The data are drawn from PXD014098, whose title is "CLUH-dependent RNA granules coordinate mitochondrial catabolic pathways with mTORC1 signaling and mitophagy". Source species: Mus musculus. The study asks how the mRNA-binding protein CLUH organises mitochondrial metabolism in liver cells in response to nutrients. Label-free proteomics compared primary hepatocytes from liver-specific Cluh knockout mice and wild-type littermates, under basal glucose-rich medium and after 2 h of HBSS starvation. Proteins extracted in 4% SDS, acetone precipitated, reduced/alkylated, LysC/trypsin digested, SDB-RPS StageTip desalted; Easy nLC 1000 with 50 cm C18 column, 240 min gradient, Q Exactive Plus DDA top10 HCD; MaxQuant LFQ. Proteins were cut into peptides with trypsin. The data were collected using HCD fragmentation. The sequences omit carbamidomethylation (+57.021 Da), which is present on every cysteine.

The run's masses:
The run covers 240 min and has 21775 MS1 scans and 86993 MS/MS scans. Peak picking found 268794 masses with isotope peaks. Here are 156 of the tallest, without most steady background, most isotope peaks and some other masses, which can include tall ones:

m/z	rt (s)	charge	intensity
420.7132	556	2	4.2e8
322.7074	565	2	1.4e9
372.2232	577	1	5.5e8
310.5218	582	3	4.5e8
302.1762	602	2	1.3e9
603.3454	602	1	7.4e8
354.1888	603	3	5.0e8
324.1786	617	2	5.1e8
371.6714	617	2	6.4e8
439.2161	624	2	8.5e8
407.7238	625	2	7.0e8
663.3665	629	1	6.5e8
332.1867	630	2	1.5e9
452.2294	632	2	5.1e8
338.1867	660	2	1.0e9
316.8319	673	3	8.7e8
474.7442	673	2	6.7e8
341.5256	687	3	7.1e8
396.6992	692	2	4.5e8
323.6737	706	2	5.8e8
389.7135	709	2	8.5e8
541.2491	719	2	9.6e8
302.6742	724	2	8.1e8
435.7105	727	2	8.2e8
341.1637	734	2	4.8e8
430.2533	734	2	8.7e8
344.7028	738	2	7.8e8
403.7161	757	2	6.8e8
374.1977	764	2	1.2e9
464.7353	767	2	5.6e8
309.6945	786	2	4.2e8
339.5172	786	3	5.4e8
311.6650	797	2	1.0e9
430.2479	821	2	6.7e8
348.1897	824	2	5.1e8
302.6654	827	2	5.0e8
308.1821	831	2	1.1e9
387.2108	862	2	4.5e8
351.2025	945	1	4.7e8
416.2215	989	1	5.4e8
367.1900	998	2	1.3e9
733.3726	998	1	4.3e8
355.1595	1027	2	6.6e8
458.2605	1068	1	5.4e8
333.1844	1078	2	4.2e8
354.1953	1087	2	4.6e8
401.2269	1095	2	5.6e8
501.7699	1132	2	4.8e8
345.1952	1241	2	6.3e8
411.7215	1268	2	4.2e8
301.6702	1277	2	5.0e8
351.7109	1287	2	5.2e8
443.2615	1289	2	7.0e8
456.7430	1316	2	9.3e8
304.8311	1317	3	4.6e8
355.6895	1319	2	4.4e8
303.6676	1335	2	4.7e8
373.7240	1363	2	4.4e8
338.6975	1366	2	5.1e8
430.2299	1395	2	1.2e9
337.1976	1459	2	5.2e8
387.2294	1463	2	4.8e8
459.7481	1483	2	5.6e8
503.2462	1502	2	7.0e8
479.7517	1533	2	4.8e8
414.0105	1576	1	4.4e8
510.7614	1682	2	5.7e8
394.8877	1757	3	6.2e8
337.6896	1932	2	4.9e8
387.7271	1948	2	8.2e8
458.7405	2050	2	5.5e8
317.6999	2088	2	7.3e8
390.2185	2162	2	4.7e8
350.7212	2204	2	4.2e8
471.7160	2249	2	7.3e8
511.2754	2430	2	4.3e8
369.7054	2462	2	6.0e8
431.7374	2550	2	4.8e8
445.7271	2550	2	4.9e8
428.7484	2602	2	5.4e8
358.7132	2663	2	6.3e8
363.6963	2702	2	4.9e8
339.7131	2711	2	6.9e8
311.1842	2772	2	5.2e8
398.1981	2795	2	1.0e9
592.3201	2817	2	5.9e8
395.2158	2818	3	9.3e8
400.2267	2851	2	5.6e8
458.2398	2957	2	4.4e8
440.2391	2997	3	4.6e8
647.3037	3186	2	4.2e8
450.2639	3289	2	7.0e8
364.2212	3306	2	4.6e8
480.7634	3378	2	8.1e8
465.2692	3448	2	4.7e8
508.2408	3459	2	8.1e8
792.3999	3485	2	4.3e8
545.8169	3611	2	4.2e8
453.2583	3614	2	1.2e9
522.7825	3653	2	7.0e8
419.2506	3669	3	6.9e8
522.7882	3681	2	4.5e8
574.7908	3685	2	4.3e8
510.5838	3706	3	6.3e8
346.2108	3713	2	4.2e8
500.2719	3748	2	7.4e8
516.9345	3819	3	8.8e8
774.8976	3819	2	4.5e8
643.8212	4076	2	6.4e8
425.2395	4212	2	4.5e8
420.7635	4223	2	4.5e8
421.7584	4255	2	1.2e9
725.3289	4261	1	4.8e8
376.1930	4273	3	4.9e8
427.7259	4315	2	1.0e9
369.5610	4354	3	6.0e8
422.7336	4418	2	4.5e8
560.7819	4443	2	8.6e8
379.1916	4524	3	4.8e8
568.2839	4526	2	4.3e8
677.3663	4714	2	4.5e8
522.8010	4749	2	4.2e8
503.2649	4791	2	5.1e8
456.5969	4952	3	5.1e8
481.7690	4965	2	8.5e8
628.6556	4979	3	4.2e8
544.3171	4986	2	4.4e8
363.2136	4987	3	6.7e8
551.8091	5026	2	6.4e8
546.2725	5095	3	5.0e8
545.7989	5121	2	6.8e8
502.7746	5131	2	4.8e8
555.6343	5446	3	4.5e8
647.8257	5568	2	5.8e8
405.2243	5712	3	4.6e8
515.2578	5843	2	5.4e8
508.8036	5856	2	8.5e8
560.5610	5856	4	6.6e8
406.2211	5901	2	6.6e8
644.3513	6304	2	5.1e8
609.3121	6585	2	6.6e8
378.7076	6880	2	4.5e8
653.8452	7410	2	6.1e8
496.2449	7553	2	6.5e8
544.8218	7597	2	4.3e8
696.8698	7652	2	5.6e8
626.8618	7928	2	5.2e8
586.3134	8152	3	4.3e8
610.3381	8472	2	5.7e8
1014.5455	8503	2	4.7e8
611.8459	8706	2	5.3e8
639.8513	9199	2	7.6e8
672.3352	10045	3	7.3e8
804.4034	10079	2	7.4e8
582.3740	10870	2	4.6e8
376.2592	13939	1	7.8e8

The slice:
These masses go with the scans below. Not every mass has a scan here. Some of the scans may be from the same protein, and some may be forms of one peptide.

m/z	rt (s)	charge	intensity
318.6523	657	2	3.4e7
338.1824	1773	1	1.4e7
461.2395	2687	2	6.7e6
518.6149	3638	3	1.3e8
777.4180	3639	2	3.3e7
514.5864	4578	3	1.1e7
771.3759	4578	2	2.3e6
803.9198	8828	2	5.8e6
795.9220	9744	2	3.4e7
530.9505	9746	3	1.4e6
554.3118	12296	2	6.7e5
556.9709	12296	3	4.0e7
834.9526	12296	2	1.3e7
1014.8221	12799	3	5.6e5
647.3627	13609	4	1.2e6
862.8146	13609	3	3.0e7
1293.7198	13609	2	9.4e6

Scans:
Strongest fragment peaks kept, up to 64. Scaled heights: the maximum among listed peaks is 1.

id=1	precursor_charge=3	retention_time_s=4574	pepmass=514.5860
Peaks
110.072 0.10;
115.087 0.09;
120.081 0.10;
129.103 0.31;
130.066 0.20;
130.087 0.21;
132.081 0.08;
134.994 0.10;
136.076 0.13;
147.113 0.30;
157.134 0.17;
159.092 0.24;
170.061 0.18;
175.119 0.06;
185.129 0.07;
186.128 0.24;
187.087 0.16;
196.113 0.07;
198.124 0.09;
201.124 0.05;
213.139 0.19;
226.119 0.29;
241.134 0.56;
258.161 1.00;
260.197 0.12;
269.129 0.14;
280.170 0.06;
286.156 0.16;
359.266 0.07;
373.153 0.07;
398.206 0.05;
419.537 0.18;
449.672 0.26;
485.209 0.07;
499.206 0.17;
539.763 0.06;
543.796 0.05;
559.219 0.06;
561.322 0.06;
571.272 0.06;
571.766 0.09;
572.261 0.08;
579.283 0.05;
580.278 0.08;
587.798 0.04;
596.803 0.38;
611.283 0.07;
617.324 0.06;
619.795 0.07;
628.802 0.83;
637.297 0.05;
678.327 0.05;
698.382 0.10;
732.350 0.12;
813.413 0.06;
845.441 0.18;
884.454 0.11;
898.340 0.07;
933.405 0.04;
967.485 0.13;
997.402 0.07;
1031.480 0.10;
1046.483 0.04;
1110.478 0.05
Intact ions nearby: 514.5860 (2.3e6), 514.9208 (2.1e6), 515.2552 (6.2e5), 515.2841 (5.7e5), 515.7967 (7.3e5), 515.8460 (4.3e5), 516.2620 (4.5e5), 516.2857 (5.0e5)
Leading candidate: WVPQM(ox)ADHSDVLK
Confidence in the match: 99%
Lower-ranked matches: none
Protein: Hydroxymethylglutaryl-CoA lyase, mitochondrial (Hmgcl, P38060)
Peaks accounted for: 258.161 -> a2+, 628.802 -> y11++, 596.803 -> y11-CH4SO++, 129.103 -> y1-H2O+, 147.113 -> y1+, 226.119 -> internal-PQ, 159.092 -> immonium W, 130.087 -> y1-NH3+, 419.537 -> y11+++, 286.156 -> b2+, 967.485 -> y9-CH4SO+, 260.197 -> y2+, 884.454 -> y8+, 698.382 -> y6+, 1031.480 -> y9+, 110.072 -> immonium H, 571.766 -> y10-NH3++, 198.124 -> internal-PQ-CO, 580.278 -> y10++, 619.795 -> y11-H2O++, 373.153 -> internal-PQM(ox), 359.266 -> y3+, 571.272 -> y10-H2O++, 559.219 -> internal-PQM(ox)AD, 561.322 -> y5+, 813.413 -> y7+, 678.327 -> y12++, 398.206 -> y7-H2O++

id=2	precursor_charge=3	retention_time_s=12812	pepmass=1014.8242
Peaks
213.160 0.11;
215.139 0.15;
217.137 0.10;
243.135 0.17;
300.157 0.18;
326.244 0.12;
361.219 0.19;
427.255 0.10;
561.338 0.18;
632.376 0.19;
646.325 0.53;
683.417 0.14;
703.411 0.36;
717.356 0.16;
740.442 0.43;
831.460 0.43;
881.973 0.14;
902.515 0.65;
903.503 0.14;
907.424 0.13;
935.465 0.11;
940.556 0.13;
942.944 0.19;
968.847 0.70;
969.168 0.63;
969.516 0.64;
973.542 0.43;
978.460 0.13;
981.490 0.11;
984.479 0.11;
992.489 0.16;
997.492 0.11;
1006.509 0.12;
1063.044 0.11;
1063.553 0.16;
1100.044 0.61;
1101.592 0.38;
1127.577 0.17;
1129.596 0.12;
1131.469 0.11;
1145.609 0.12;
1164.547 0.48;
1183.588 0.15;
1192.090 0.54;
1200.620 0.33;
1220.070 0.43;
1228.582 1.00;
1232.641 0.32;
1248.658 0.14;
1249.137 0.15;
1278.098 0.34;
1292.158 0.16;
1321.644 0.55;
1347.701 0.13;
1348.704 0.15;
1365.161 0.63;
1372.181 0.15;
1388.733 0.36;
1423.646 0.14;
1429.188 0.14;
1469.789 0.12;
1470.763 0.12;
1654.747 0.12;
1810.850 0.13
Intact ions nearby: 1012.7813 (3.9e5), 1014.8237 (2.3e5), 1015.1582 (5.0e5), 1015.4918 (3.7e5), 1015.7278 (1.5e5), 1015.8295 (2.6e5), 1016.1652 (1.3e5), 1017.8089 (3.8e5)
Leading candidate: NANCSIEESFQRFAGVMQAAQAASISVR
Confidence in the match: 99%
Lower-ranked matches: none
Protein: Hydroxymethylglutaryl-CoA lyase, mitochondrial (Hmgcl, P38060)
Peaks accounted for: 902.515 -> y9+, 1192.090 -> y22++, 973.542 -> y10+, 831.460 -> y8+, 1101.592 -> y11+, 1388.733 -> y14+, 703.411 -> y7+, 1232.641 -> y12+, 361.219 -> y3+, 632.376 -> y6+, 561.338 -> y5+, 1127.577 -> y21++, 1292.158 -> y24++, 1063.553 -> y20++ isotope, 1372.181 -> y25++, 1183.588 -> y22-NH3++, 881.973 -> y17++, 1429.188 -> y26++, 1248.658 -> y23++, 1810.850 -> b16+, 1654.747 -> b14+, 1063.044 -> y20++

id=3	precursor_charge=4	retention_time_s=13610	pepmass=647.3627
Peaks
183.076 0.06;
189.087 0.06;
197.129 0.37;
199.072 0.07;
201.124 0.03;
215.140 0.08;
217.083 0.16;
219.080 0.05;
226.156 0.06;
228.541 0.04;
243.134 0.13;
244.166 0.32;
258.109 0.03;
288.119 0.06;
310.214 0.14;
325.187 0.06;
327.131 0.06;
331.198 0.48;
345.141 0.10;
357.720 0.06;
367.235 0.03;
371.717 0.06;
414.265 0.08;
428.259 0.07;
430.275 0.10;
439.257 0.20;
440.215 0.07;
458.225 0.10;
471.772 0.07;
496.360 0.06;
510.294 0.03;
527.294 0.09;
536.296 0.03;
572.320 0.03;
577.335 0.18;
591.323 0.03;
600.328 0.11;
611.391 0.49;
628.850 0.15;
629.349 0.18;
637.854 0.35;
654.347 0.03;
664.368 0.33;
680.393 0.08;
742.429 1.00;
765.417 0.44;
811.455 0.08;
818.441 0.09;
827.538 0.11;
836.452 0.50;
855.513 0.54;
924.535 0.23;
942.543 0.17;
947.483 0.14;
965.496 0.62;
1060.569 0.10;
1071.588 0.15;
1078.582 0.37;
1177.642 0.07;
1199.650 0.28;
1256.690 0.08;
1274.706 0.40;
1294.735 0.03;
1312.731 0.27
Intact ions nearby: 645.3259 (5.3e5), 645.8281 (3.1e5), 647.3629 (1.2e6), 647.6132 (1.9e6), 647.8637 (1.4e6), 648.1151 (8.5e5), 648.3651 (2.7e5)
Leading candidate: IRLIDMLSEAGLPVIEATSFVSPK
Confidence in the match: 99%
Lower-ranked matches: none
Protein: Hydroxymethylglutaryl-CoA lyase, mitochondrial (Hmgcl, P38060)
Peaks accounted for: 742.429 -> b6+, 965.496 -> y9+, 855.513 -> b7+, 836.452 -> y8+, 611.391 -> b5+, 331.198 -> y3+, 765.417 -> y7+, 1274.706 -> y12+, 197.129 -> internal-PV, 1078.582 -> y10+, 637.854 -> y12++, 664.368 -> y6+, 244.166 -> y2+, 1199.650 -> b11+, 1312.731 -> b12+, 924.535 -> b8-H2O+, 439.257 -> internal-PVIE, 577.335 -> y5+, 629.349 -> y12-H2O++ isotope, 942.543 -> b8+, 217.083 -> internal-SE, 628.850 -> y12-H2O++, 1071.588 -> b9+, 947.483 -> y9-H2O+, 310.214 -> internal-LPV, 243.134 -> internal-IE, 600.328 -> b11++, 345.141 -> internal-SEAG, 1060.569 -> y10-H2O+, 527.294 -> b9-H2O++, 818.441 -> y8-H2O+, 1256.690 -> y12-H2O+, 215.140 -> internal-IE-CO, 428.259 -> b7++, 1177.642 -> y11+, 199.072 -> internal-SE-H2O, 471.772 -> b8++, 226.156 -> y2-H2O+, 371.717 -> b6++, 288.119 -> internal-SEA, 496.360 -> b4+, 189.087 -> internal-TS, 258.109 -> internal-EAG, 536.296 -> b9++, 510.294 -> internal-PVIEA, 201.124 -> internal-LS, 591.323 -> b11-H2O++, 367.235 -> internal-GLPV

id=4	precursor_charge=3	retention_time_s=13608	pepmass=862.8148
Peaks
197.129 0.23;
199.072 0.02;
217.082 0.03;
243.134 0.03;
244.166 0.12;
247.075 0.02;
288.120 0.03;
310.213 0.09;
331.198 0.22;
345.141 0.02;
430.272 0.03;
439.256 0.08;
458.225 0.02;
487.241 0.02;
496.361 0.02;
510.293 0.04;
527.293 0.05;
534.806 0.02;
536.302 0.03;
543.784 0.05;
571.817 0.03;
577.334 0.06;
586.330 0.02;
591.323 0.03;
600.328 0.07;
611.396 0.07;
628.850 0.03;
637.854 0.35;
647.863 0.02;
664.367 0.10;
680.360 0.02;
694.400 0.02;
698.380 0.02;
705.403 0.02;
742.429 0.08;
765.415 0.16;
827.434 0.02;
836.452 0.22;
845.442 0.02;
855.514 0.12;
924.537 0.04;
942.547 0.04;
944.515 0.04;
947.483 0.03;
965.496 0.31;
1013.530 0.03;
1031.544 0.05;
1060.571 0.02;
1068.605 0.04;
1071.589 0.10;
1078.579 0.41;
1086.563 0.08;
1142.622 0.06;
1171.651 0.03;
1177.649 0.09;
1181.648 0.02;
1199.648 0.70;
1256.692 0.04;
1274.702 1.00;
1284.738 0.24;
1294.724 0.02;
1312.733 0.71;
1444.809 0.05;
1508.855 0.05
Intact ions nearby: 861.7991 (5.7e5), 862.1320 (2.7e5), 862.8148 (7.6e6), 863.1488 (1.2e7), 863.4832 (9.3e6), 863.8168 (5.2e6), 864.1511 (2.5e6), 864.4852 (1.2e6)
Same neutral mass as scan 3, in a different charge state and at about the same time. Recurring here: scan 3's y6+, y7+, y8+, y9+, y10+, y11+, y12+ and y12++.
Leading candidate: IRLIDMLSEAGLPVIEATSFVSPK
Confidence in the match: 99%
Lower-ranked matches: none
Protein: Hydroxymethylglutaryl-CoA lyase, mitochondrial (Hmgcl, P38060)
Peaks accounted for: 1274.702 -> y12+, 1312.733 -> b12+, 1199.648 -> b11+, 1078.579 -> y10+, 637.854 -> y12++, 965.496 -> y9+, 1284.738 -> a12+, 197.129 -> internal-PV, 331.198 -> y3+, 836.452 -> y8+, 765.415 -> y7+, 855.514 -> b7+, 244.166 -> y2+, 664.367 -> y6+, 1071.589 -> b9+, 1177.649 -> y11+, 310.213 -> internal-LPV, 742.429 -> b6+, 439.256 -> internal-PVIE, 600.328 -> b11++, 577.334 -> y5+, 1142.622 -> b10+, 1444.809 -> y14+, 527.293 -> b9-H2O++, 1508.855 -> b14+, 942.547 -> b8+, 510.293 -> internal-PVIEA, 1256.692 -> y12-H2O+, 924.537 -> b8-H2O+, 591.323 -> b11-H2O++, 243.134 -> internal-IE, 571.817 -> b10++, 947.483 -> y9-H2O+, 217.082 -> internal-SE, 628.850 -> y12-H2O++, 288.120 -> internal-SEA, 1171.651 -> a11+, 536.302 -> b9++, 496.361 -> b4+, 247.075 -> internal-DM, 199.072 -> internal-SE-H2O, 705.403 -> b13++, 345.141 -> internal-SEAG, 647.863 -> b12-H2O++, 694.400 -> y13++, 1060.571 -> y10-H2O+, 1294.724 -> b12-H2O+

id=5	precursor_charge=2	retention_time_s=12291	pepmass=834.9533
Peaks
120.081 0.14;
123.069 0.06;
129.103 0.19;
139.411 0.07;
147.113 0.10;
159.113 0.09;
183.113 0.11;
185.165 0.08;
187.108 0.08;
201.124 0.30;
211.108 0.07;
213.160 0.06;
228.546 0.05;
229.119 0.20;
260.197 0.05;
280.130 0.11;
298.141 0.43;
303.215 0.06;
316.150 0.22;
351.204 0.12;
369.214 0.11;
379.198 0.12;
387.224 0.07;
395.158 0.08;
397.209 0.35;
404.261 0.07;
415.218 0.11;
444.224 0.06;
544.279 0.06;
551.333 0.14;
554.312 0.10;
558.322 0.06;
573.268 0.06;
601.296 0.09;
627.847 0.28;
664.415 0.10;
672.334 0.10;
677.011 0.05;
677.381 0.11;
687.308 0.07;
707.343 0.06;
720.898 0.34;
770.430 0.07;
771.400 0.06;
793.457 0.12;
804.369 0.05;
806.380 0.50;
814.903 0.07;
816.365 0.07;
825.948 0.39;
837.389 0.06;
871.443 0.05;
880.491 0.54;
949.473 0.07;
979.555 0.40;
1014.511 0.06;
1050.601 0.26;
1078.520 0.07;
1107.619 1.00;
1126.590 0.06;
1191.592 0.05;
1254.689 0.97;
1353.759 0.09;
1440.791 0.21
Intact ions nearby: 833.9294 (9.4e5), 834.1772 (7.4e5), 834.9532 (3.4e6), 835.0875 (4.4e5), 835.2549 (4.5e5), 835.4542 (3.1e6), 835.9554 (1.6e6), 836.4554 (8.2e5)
Leading candidate: EVSVFGAVSELFTRK
Confidence in the match: 99%
Lower-ranked matches: none
Protein: Hydroxymethylglutaryl-CoA lyase, mitochondrial (Hmgcl, P38060)
Peaks accounted for: 1107.619 -> y10+, 1254.689 -> y11+, 880.491 -> y7+, 298.141 -> b3-H2O+, 979.555 -> y8+, 825.948 -> precursor-H2O++, 397.209 -> b4-H2O+, 720.898 -> y13++, 201.124 -> a2+, 627.847 -> y11++, 1050.601 -> y9+, 316.150 -> b3+, 1440.791 -> y13+, 229.119 -> b2+, 129.103 -> y1-H2O+, 120.081 -> immonium F, 551.333 -> y4+, 793.457 -> y6+, 415.218 -> b4+, 677.381 -> y12++, 672.334 -> b7-H2O+, 664.415 -> y5+, 147.113 -> y1+, 554.312 -> y10++, 601.296 -> b6-H2O+, 1353.759 -> y12+, 159.113 -> internal-VS-CO, 187.108 -> internal-VS, 770.430 -> y14++, 211.108 -> b2-H2O+, 404.261 -> y3+, 387.224 -> a4+, 544.279 -> b5-H2O+, 771.400 -> b8-H2O+, 303.215 -> y2+

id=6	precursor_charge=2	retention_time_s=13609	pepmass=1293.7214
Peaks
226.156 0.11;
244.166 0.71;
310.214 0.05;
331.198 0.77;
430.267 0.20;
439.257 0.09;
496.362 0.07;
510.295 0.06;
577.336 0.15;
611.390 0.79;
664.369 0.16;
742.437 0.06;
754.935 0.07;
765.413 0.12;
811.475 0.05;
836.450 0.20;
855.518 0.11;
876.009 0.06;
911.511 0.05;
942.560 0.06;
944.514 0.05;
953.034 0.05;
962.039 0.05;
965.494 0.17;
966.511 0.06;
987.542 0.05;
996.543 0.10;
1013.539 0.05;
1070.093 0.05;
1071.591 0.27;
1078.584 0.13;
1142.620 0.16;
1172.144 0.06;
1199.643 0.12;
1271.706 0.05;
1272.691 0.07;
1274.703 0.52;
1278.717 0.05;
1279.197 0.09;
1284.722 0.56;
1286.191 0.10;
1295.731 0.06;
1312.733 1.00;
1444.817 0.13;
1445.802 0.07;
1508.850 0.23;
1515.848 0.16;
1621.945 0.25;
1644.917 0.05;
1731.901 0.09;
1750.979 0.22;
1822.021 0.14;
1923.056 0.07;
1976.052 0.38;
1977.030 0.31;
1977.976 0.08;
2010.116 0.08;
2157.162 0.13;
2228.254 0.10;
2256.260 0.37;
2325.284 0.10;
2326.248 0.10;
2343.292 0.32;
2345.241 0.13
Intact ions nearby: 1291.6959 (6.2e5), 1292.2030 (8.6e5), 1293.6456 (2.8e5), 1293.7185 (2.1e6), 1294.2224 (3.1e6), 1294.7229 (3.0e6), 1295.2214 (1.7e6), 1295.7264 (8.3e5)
The same neutral mass as scan 4, at another charge and at about the same time. The peaks in common include that scan's y5+, y6+, y7+, y8+, y9+, y10+, y12+ and y14+.
Leading candidate: IRLIDMLSEAGLPVIEATSFVSPK
Confidence in the match: 99%
Lower-ranked matches: none
Protein: Hydroxymethylglutaryl-CoA lyase, mitochondrial (Hmgcl, P38060)
Peaks accounted for: 1312.733 -> b12+, 611.390 -> b5+, 331.198 -> y3+, 244.166 -> y2+, 1284.722 -> precursor-H2O++, 1274.703 -> y12+, 1976.052 -> y19+, 2256.260 -> b21+, 2343.292 -> b22+, 1071.591 -> b9+, 1621.945 -> b15+, 1508.850 -> b14+, 1750.979 -> b16+, 836.450 -> y8+, 430.267 -> y4+, 965.494 -> y9+, 1142.620 -> b10+, 1515.848 -> y15+, 664.369 -> y6+, 577.336 -> y5+, 1822.021 -> b17+, 1078.584 -> y10+, 1444.817 -> y14+, 2157.162 -> b20+, 1199.643 -> b11+, 765.413 -> y7+, 226.156 -> y2-H2O+, 855.518 -> b7+, 2326.248 -> b22-NH3+, 2228.254 -> a21+, 2325.284 -> b22-H2O+, 996.543 -> b19-H2O++, 1731.901 -> y17+, 439.257 -> internal-PVIE, 2010.116 -> b19+, 1923.056 -> b18+, 496.362 -> b4+, 754.935 -> b14++, 876.009 -> b16++, 742.437 -> b6+, 942.560 -> b8+, 1172.144 -> b22++, 510.295 -> internal-PVIEA, 1070.093 -> b20-H2O++, 911.511 -> b17++, 953.034 -> b18-H2O++, 962.039 -> b18++, 811.475 -> b15++, 310.214 -> internal-LPV, 1644.917 -> y16+

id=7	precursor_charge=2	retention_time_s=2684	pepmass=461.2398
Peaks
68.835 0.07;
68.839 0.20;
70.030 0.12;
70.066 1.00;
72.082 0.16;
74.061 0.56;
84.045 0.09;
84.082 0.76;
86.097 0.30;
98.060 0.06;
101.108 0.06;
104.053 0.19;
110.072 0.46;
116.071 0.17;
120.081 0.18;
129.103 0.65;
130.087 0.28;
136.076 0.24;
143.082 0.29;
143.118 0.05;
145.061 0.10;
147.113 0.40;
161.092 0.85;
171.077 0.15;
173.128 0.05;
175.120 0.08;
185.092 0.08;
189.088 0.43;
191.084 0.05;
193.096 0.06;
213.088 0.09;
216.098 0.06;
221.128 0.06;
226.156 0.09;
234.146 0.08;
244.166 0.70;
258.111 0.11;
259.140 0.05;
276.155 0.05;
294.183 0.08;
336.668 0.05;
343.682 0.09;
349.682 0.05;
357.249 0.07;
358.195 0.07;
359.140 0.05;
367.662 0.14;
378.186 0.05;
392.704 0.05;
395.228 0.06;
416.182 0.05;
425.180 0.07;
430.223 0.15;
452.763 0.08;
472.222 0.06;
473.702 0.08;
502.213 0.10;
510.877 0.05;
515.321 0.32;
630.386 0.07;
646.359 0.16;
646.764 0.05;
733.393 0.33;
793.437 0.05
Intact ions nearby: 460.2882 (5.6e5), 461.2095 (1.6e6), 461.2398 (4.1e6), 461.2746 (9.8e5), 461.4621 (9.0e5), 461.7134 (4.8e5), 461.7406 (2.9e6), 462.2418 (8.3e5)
Leading candidate: TSSMGTLPK
Confidence in the match: 99%
Lower-ranked matches: none
Protein: Hydroxymethylglutaryl-CoA lyase, mitochondrial (Hmgcl, P38060)
Peaks accounted for: 70.066 -> immonium P, 161.092 -> a2+, 84.082 -> immonium K-NH3, 244.166 -> y2+, 129.103 -> y1-H2O+, 74.061 -> a1+, 189.088 -> b2+, 147.113 -> y1+, 733.393 -> y7+, 515.321 -> y5+, 86.097 -> immonium L/I, 130.087 -> y1-NH3+, 104.053 -> immonium M, 646.359 -> y6+, 171.077 -> b2-H2O+, 258.111 -> b3-H2O+, 226.156 -> y2-H2O+, 357.249 -> y3+, 358.195 -> y7-H2O++, 101.108 -> immonium K

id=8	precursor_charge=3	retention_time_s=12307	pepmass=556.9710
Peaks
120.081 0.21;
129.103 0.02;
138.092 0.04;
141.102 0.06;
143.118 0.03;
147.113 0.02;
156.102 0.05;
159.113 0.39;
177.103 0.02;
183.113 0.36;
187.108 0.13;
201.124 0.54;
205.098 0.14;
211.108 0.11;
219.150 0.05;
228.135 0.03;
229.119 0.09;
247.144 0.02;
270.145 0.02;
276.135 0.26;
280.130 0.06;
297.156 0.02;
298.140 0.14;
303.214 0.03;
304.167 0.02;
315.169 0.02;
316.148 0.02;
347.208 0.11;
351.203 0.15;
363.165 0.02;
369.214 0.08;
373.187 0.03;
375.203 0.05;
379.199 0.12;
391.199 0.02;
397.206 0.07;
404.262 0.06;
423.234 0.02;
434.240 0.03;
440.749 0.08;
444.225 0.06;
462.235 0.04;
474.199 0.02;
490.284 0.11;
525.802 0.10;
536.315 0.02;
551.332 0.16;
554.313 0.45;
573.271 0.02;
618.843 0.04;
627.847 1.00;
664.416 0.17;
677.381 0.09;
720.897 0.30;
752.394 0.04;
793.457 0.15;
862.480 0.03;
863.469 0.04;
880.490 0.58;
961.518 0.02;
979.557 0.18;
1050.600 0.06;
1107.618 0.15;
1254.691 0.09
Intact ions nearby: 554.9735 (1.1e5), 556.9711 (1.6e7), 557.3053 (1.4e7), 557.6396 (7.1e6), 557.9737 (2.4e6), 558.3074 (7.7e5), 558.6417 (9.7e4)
The same neutral mass as scan 5, in a different charge state and at about the same time. Recurring here: that scan's y8+, y9+, y10+, y10++, y11+, y11++, y12++ and y13++.
Leading candidate: EVSVFGAVSELFTRK
Confidence in the match: 99%
Lower-ranked matches: none
Protein: Hydroxymethylglutaryl-CoA lyase, mitochondrial (Hmgcl, P38060)
Peaks accounted for: 627.847 -> y11++, 880.490 -> y7+, 201.124 -> a2+, 554.313 -> y10++, 159.113 -> internal-VS-CO, 720.897 -> y13++, 276.135 -> internal-FGA, 120.081 -> immonium F, 979.557 -> y8+, 664.416 -> y5+, 551.332 -> y4+, 793.457 -> y6+, 1107.618 -> y10+, 205.098 -> internal-FG, 298.140 -> b3-H2O+, 187.108 -> internal-VS, 490.284 -> y8++, 211.108 -> b2-H2O+, 525.802 -> y9++, 229.119 -> b2+, 1254.691 -> y11+, 677.381 -> y12++, 440.749 -> y7++, 397.206 -> b4-H2O+, 404.262 -> y3+, 1050.600 -> y9+, 375.203 -> internal-VFGA, 219.150 -> internal-VF-CO, 863.469 -> y7-NH3+, 618.843 -> y11-H2O++, 228.135 -> internal-GAV, 862.480 -> y7-H2O+, 303.214 -> y2+, 316.148 -> b3+, 147.113 -> y1+, 177.103 -> internal-FG-CO, 391.199 -> internal-SVFG, 129.103 -> y1-H2O+, 304.167 -> internal-VFG, 315.169 -> internal-GAVS, 247.144 -> internal-VF

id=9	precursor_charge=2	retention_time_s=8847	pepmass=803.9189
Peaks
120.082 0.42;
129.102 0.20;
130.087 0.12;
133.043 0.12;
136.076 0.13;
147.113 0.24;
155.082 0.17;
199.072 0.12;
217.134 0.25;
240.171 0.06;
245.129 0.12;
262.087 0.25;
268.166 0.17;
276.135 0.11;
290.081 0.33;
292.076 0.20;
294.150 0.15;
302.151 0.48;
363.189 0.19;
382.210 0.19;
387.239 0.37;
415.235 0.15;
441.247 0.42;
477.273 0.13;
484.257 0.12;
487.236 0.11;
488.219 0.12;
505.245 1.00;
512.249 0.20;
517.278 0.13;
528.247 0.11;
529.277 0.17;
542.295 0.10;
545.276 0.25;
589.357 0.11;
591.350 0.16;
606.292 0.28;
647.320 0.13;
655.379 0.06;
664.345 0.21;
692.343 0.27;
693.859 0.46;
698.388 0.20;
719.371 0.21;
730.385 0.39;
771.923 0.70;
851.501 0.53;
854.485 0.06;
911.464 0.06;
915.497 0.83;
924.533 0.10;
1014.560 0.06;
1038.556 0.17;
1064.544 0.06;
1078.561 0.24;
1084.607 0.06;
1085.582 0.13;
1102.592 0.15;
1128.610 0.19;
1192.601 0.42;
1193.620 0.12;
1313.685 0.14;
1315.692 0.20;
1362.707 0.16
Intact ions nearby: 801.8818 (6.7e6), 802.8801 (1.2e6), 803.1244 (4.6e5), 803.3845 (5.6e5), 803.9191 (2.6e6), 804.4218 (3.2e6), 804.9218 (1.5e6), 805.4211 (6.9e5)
Leading candidate: FPGINYPVLTPNM(ox)K
Confidence in the match: 99%
Lower-ranked matches: none
Protein: Hydroxymethylglutaryl-CoA lyase, mitochondrial (Hmgcl, P38060)
Peaks accounted for: 505.245 -> y4+, 915.497 -> y8+, 771.923 -> precursor-CH4SO++, 851.501 -> y8-CH4SO+, 302.151 -> b3+, 120.082 -> immonium F, 441.247 -> y4-CH4SO+, 1192.601 -> y10+, 730.385 -> y13++, 387.239 -> a4+, 606.292 -> y5+, 692.343 -> b6+, 217.134 -> a2+, 545.276 -> internal-PGINY, 262.087 -> internal-NM(ox), 1078.561 -> y9+, 147.113 -> y1+, 664.345 -> a6+, 719.371 -> y6+, 129.102 -> y1-H2O+, 512.249 -> b5-NH3+, 698.388 -> y13-CH4SO++, 382.210 -> internal-PGIN, 1128.610 -> y10-CH4SO+, 155.082 -> internal-PG, 268.166 -> internal-PGI, 529.277 -> b5+, 1362.707 -> y12+, 1102.592 -> b10+, 294.150 -> y2+, 415.235 -> b4+, 1313.685 -> b12+, 136.076 -> immonium Y, 245.129 -> b2+, 130.087 -> y1-NH3+, 488.219 -> y4-NH3+, 487.236 -> y4-H2O+, 542.295 -> y5-CH4SO+, 1014.560 -> y9-CH4SO+, 655.379 -> y6-CH4SO+

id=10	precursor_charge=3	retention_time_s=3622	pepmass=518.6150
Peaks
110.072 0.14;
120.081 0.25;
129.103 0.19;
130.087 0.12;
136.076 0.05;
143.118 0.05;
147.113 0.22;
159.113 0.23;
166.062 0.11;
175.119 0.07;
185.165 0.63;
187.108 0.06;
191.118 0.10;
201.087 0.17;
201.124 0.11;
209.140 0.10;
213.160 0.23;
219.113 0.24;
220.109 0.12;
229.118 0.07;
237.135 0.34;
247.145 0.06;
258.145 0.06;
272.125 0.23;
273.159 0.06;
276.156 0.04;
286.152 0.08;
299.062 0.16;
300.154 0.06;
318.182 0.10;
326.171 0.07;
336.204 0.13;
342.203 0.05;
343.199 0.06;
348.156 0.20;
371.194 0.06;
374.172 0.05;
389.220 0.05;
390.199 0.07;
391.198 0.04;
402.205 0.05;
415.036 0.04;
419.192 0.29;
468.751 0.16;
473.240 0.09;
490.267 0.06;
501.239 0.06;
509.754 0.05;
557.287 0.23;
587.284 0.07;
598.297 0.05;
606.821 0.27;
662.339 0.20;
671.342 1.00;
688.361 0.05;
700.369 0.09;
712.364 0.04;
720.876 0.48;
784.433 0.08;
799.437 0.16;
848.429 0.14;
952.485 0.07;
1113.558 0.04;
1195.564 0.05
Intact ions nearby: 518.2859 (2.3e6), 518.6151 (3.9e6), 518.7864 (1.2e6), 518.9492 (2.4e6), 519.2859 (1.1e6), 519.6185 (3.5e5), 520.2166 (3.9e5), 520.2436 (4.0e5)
Leading candidate: IVEVGPRDGLQNEK
Confidence in the match: 99%
Lower-ranked matches: none
Protein: Hydroxymethylglutaryl-CoA lyase, mitochondrial (Hmgcl, P38060) (or a close relative)
Peaks accounted for: 671.342 -> y12++, 185.165 -> a2+, 720.876 -> y13++, 606.821 -> y11++, 557.287 -> y10++, 213.160 -> b2+, 147.113 -> y1+, 662.339 -> y12-H2O++, 129.103 -> y1-H2O+, 130.087 -> y1-NH3+, 201.124 -> internal-VE-CO, 229.118 -> internal-VE, 390.199 -> y3+, 258.145 -> y2-H2O+, 342.203 -> b3+, 688.361 -> y6+, 712.364 -> y13-NH3++, 1113.558 -> y10+, 276.156 -> y2+

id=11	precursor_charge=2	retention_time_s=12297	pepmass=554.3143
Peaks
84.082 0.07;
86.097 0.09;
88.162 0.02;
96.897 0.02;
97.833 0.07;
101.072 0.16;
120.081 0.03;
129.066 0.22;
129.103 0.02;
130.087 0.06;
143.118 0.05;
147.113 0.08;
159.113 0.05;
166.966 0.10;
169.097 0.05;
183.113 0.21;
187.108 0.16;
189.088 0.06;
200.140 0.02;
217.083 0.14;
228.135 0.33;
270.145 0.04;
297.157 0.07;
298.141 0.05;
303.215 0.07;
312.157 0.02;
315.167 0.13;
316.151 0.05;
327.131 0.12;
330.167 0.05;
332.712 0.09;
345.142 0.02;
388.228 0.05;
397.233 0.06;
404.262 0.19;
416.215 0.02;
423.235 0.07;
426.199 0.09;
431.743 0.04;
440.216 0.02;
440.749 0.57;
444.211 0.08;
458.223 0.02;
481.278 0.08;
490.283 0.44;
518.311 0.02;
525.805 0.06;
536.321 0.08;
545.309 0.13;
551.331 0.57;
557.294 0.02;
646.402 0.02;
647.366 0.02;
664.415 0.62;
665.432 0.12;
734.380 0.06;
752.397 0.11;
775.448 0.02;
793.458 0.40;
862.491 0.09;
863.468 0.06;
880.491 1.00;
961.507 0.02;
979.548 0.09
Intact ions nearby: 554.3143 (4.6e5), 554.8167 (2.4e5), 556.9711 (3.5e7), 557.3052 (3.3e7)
Relative to scan 8, the neutral mass is about 561.28 Da lighter. The two peak together, so the shorter may have broken off the longer in the ion source. Recurring here: that scan's y3+, y4+, y5+, y6+, y7+, y7++, y8++ and y9++.
Leading candidate: GAVSELFTRK
Confidence in the match: 99%
Lower-ranked matches: none
Protein: Hydroxymethylglutaryl-CoA lyase, mitochondrial (Hmgcl, P38060)
Peaks accounted for: 880.491 -> y7+, 664.415 -> y5+, 440.749 -> y7++, 551.331 -> y4+, 490.283 -> y8++, 793.458 -> y6+, 228.135 -> b3+, 129.066 -> b2+, 404.262 -> y3+, 101.072 -> a2+, 187.108 -> internal-VS, 217.083 -> internal-SE, 315.167 -> b4+, 545.309 -> precursor-H2O++, 86.097 -> immonium L/I, 332.712 -> y5++, 426.199 -> b5-H2O+, 147.113 -> y1+, 481.278 -> y8-H2O++, 444.211 -> b5+, 297.157 -> b4-H2O+, 84.082 -> immonium K-NH3, 303.215 -> y2+, 189.088 -> internal-SE-CO, 863.468 -> y7-NH3+, 525.805 -> y9++, 397.233 -> y6++, 130.087 -> y1-NH3+, 316.151 -> internal-VSE, 159.113 -> internal-VS-CO, 388.228 -> y6-H2O++, 169.097 -> internal-VS-H2O, 330.167 -> internal-SEL, 298.141 -> internal-VSE-H2O, 431.743 -> y7-H2O++, 120.081 -> immonium F, 518.311 -> internal-LFTR, 961.507 -> b9+, 557.294 -> b6+, 775.448 -> y6-H2O+, 646.402 -> y5-H2O+, 312.157 -> internal-SEL-H2O, 129.103 -> y1-H2O+, 416.215 -> a5+, 200.140 -> a3+

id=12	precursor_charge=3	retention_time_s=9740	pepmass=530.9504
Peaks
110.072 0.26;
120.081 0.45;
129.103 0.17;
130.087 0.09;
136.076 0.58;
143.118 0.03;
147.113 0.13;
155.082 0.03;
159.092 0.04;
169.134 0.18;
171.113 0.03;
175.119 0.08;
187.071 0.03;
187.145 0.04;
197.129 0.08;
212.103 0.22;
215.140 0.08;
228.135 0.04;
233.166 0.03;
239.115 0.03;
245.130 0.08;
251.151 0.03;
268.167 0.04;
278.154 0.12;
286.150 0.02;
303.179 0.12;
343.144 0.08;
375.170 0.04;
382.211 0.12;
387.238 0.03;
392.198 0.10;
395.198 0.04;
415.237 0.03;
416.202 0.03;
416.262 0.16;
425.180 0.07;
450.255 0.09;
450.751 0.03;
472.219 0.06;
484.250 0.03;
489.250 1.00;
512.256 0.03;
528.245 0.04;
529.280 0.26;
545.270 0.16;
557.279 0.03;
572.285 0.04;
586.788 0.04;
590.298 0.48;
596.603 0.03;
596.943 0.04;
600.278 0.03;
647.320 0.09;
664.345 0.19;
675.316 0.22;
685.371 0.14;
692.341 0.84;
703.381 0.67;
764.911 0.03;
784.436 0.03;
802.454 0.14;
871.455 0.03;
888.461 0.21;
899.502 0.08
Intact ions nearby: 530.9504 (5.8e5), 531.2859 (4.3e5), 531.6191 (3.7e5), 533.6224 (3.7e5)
Against scan 9, the neutral mass is about 15.99 Da lighter. The peaks in common include that scan's b2+, b4+, b5+, b6+ and y1+. Moved by the same mass: that scan's y2+ to 278.154, y4+ to 489.250, y5+ to 590.298, y6+ to 703.381, y8+ to 899.502.
Leading candidate: FPGINYPVLTPNMK
Confidence in the match: 99%
Lower-ranked matches: none
Protein: Hydroxymethylglutaryl-CoA lyase, mitochondrial (Hmgcl, P38060)
Peaks accounted for: 489.250 -> y4+, 692.341 -> b6+, 703.381 -> y6+, 136.076 -> immonium Y, 590.298 -> y5+, 120.081 -> immonium F, 529.280 -> b5+, 212.103 -> internal-PN, 675.316 -> b6-NH3+, 888.461 -> b8+, 664.345 -> a6+, 169.134 -> internal-PV-CO, 129.103 -> y1-H2O+, 545.270 -> internal-PGINY, 685.371 -> y6-H2O+, 802.454 -> y7+, 147.113 -> y1+, 278.154 -> y2+, 382.211 -> internal-PGIN, 392.198 -> y3+, 450.255 -> y8++, 130.087 -> y1-NH3+, 899.502 -> y8+, 343.144 -> internal-PNM, 245.130 -> b2+, 197.129 -> internal-PV, 215.140 -> internal-LT, 472.219 -> y4-NH3+, 187.145 -> internal-LT-CO, 375.170 -> y3-NH3+, 572.285 -> y5-H2O+, 268.167 -> internal-PGI, 228.135 -> internal-IN, 143.118 -> internal-GI-CO, 415.237 -> b4+, 512.256 -> b5-NH3+, 784.436 -> y7-H2O+, 387.238 -> a4+, 155.082 -> internal-PG, 171.113 -> internal-GI

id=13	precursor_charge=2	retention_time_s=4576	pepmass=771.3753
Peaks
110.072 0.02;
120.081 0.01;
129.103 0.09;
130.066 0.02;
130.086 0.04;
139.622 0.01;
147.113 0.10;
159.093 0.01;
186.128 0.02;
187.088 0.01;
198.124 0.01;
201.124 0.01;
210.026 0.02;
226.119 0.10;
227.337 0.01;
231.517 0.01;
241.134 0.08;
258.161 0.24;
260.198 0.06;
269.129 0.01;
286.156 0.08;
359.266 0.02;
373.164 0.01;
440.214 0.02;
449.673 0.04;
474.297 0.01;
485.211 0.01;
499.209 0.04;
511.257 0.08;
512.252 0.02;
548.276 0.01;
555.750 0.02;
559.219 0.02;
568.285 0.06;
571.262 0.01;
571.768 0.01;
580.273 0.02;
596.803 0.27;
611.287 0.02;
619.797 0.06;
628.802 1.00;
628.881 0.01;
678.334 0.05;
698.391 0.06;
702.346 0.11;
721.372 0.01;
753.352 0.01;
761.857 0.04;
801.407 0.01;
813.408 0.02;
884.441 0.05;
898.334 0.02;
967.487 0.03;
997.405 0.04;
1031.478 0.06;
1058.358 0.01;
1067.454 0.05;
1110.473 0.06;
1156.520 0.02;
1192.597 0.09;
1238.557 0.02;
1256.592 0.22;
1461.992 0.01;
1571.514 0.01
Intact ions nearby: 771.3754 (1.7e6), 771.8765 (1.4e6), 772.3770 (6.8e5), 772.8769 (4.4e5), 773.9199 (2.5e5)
Same neutral mass as scan 1, at another charge and at about the same time. The peaks in common include scan 1's y3+, y6+, y7+, y8+, y9+, y10++, y11++ and y12++.
Leading candidate: WVPQM(ox)ADHSDVLK
Confidence in the match: 99%
Lower-ranked matches: none
Protein: Hydroxymethylglutaryl-CoA lyase, mitochondrial (Hmgcl, P38060)
Peaks accounted for: 628.802 -> y11++, 596.803 -> y11-CH4SO++, 258.161 -> a2+, 1256.592 -> y11+, 226.119 -> internal-PQ, 147.113 -> y1+, 1192.597 -> y11-CH4SO+, 129.103 -> y1-H2O+, 511.257 -> b4+, 286.156 -> b2+, 698.391 -> y6+, 1031.478 -> y9+, 260.198 -> y2+, 619.797 -> y11-H2O++, 678.334 -> y12++, 884.441 -> y8+, 130.086 -> y1-NH3+, 967.487 -> y9-CH4SO+, 359.266 -> y3+, 559.219 -> internal-PQM(ox)AD, 813.408 -> y7+, 110.072 -> immonium H, 580.273 -> y10++, 198.124 -> internal-PQ-CO, 571.768 -> y10-NH3++, 571.262 -> y10-H2O++, 159.093 -> immonium W, 474.297 -> y4+, 548.276 -> y10-CH4SO++

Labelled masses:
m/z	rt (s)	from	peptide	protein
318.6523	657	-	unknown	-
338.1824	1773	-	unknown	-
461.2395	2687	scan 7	TSSMGTLPK	Hmgcl
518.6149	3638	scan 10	IVEVGPRDGLQNEK	Hmgcl (or a close relative)
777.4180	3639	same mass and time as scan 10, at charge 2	IVEVGPRDGLQNEK	Hmgcl (or a close relative)
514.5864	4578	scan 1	WVPQM(ox)ADHSDVLK	Hmgcl
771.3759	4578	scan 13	WVPQM(ox)ADHSDVLK	Hmgcl
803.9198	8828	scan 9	FPGINYPVLTPNM(ox)K	Hmgcl
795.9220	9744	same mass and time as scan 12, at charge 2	FPGINYPVLTPNMK	Hmgcl
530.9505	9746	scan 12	FPGINYPVLTPNMK	Hmgcl
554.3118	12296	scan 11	GAVSELFTRK	Hmgcl
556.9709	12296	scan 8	EVSVFGAVSELFTRK	Hmgcl
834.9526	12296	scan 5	EVSVFGAVSELFTRK	Hmgcl
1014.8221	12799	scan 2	NANCSIEESFQRFAGVMQAAQAASISVR	Hmgcl
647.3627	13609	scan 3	IRLIDMLSEAGLPVIEATSFVSPK	Hmgcl
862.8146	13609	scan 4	IRLIDMLSEAGLPVIEATSFVSPK	Hmgcl
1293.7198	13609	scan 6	IRLIDMLSEAGLPVIEATSFVSPK	Hmgcl

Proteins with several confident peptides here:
- Scans 1, 2, 3, 4, 5, 6, 7, 8, 9, 10, 11, 12 and 13: 8 peptides of Hydroxymethylglutaryl-CoA lyase, mitochondrial (Hmgcl, P38060). These scans cover residues 23-31, 35-48, 57-93, 98-111 and 123-165 of its 325 residues. 1 of the peptides could also come from a close relative.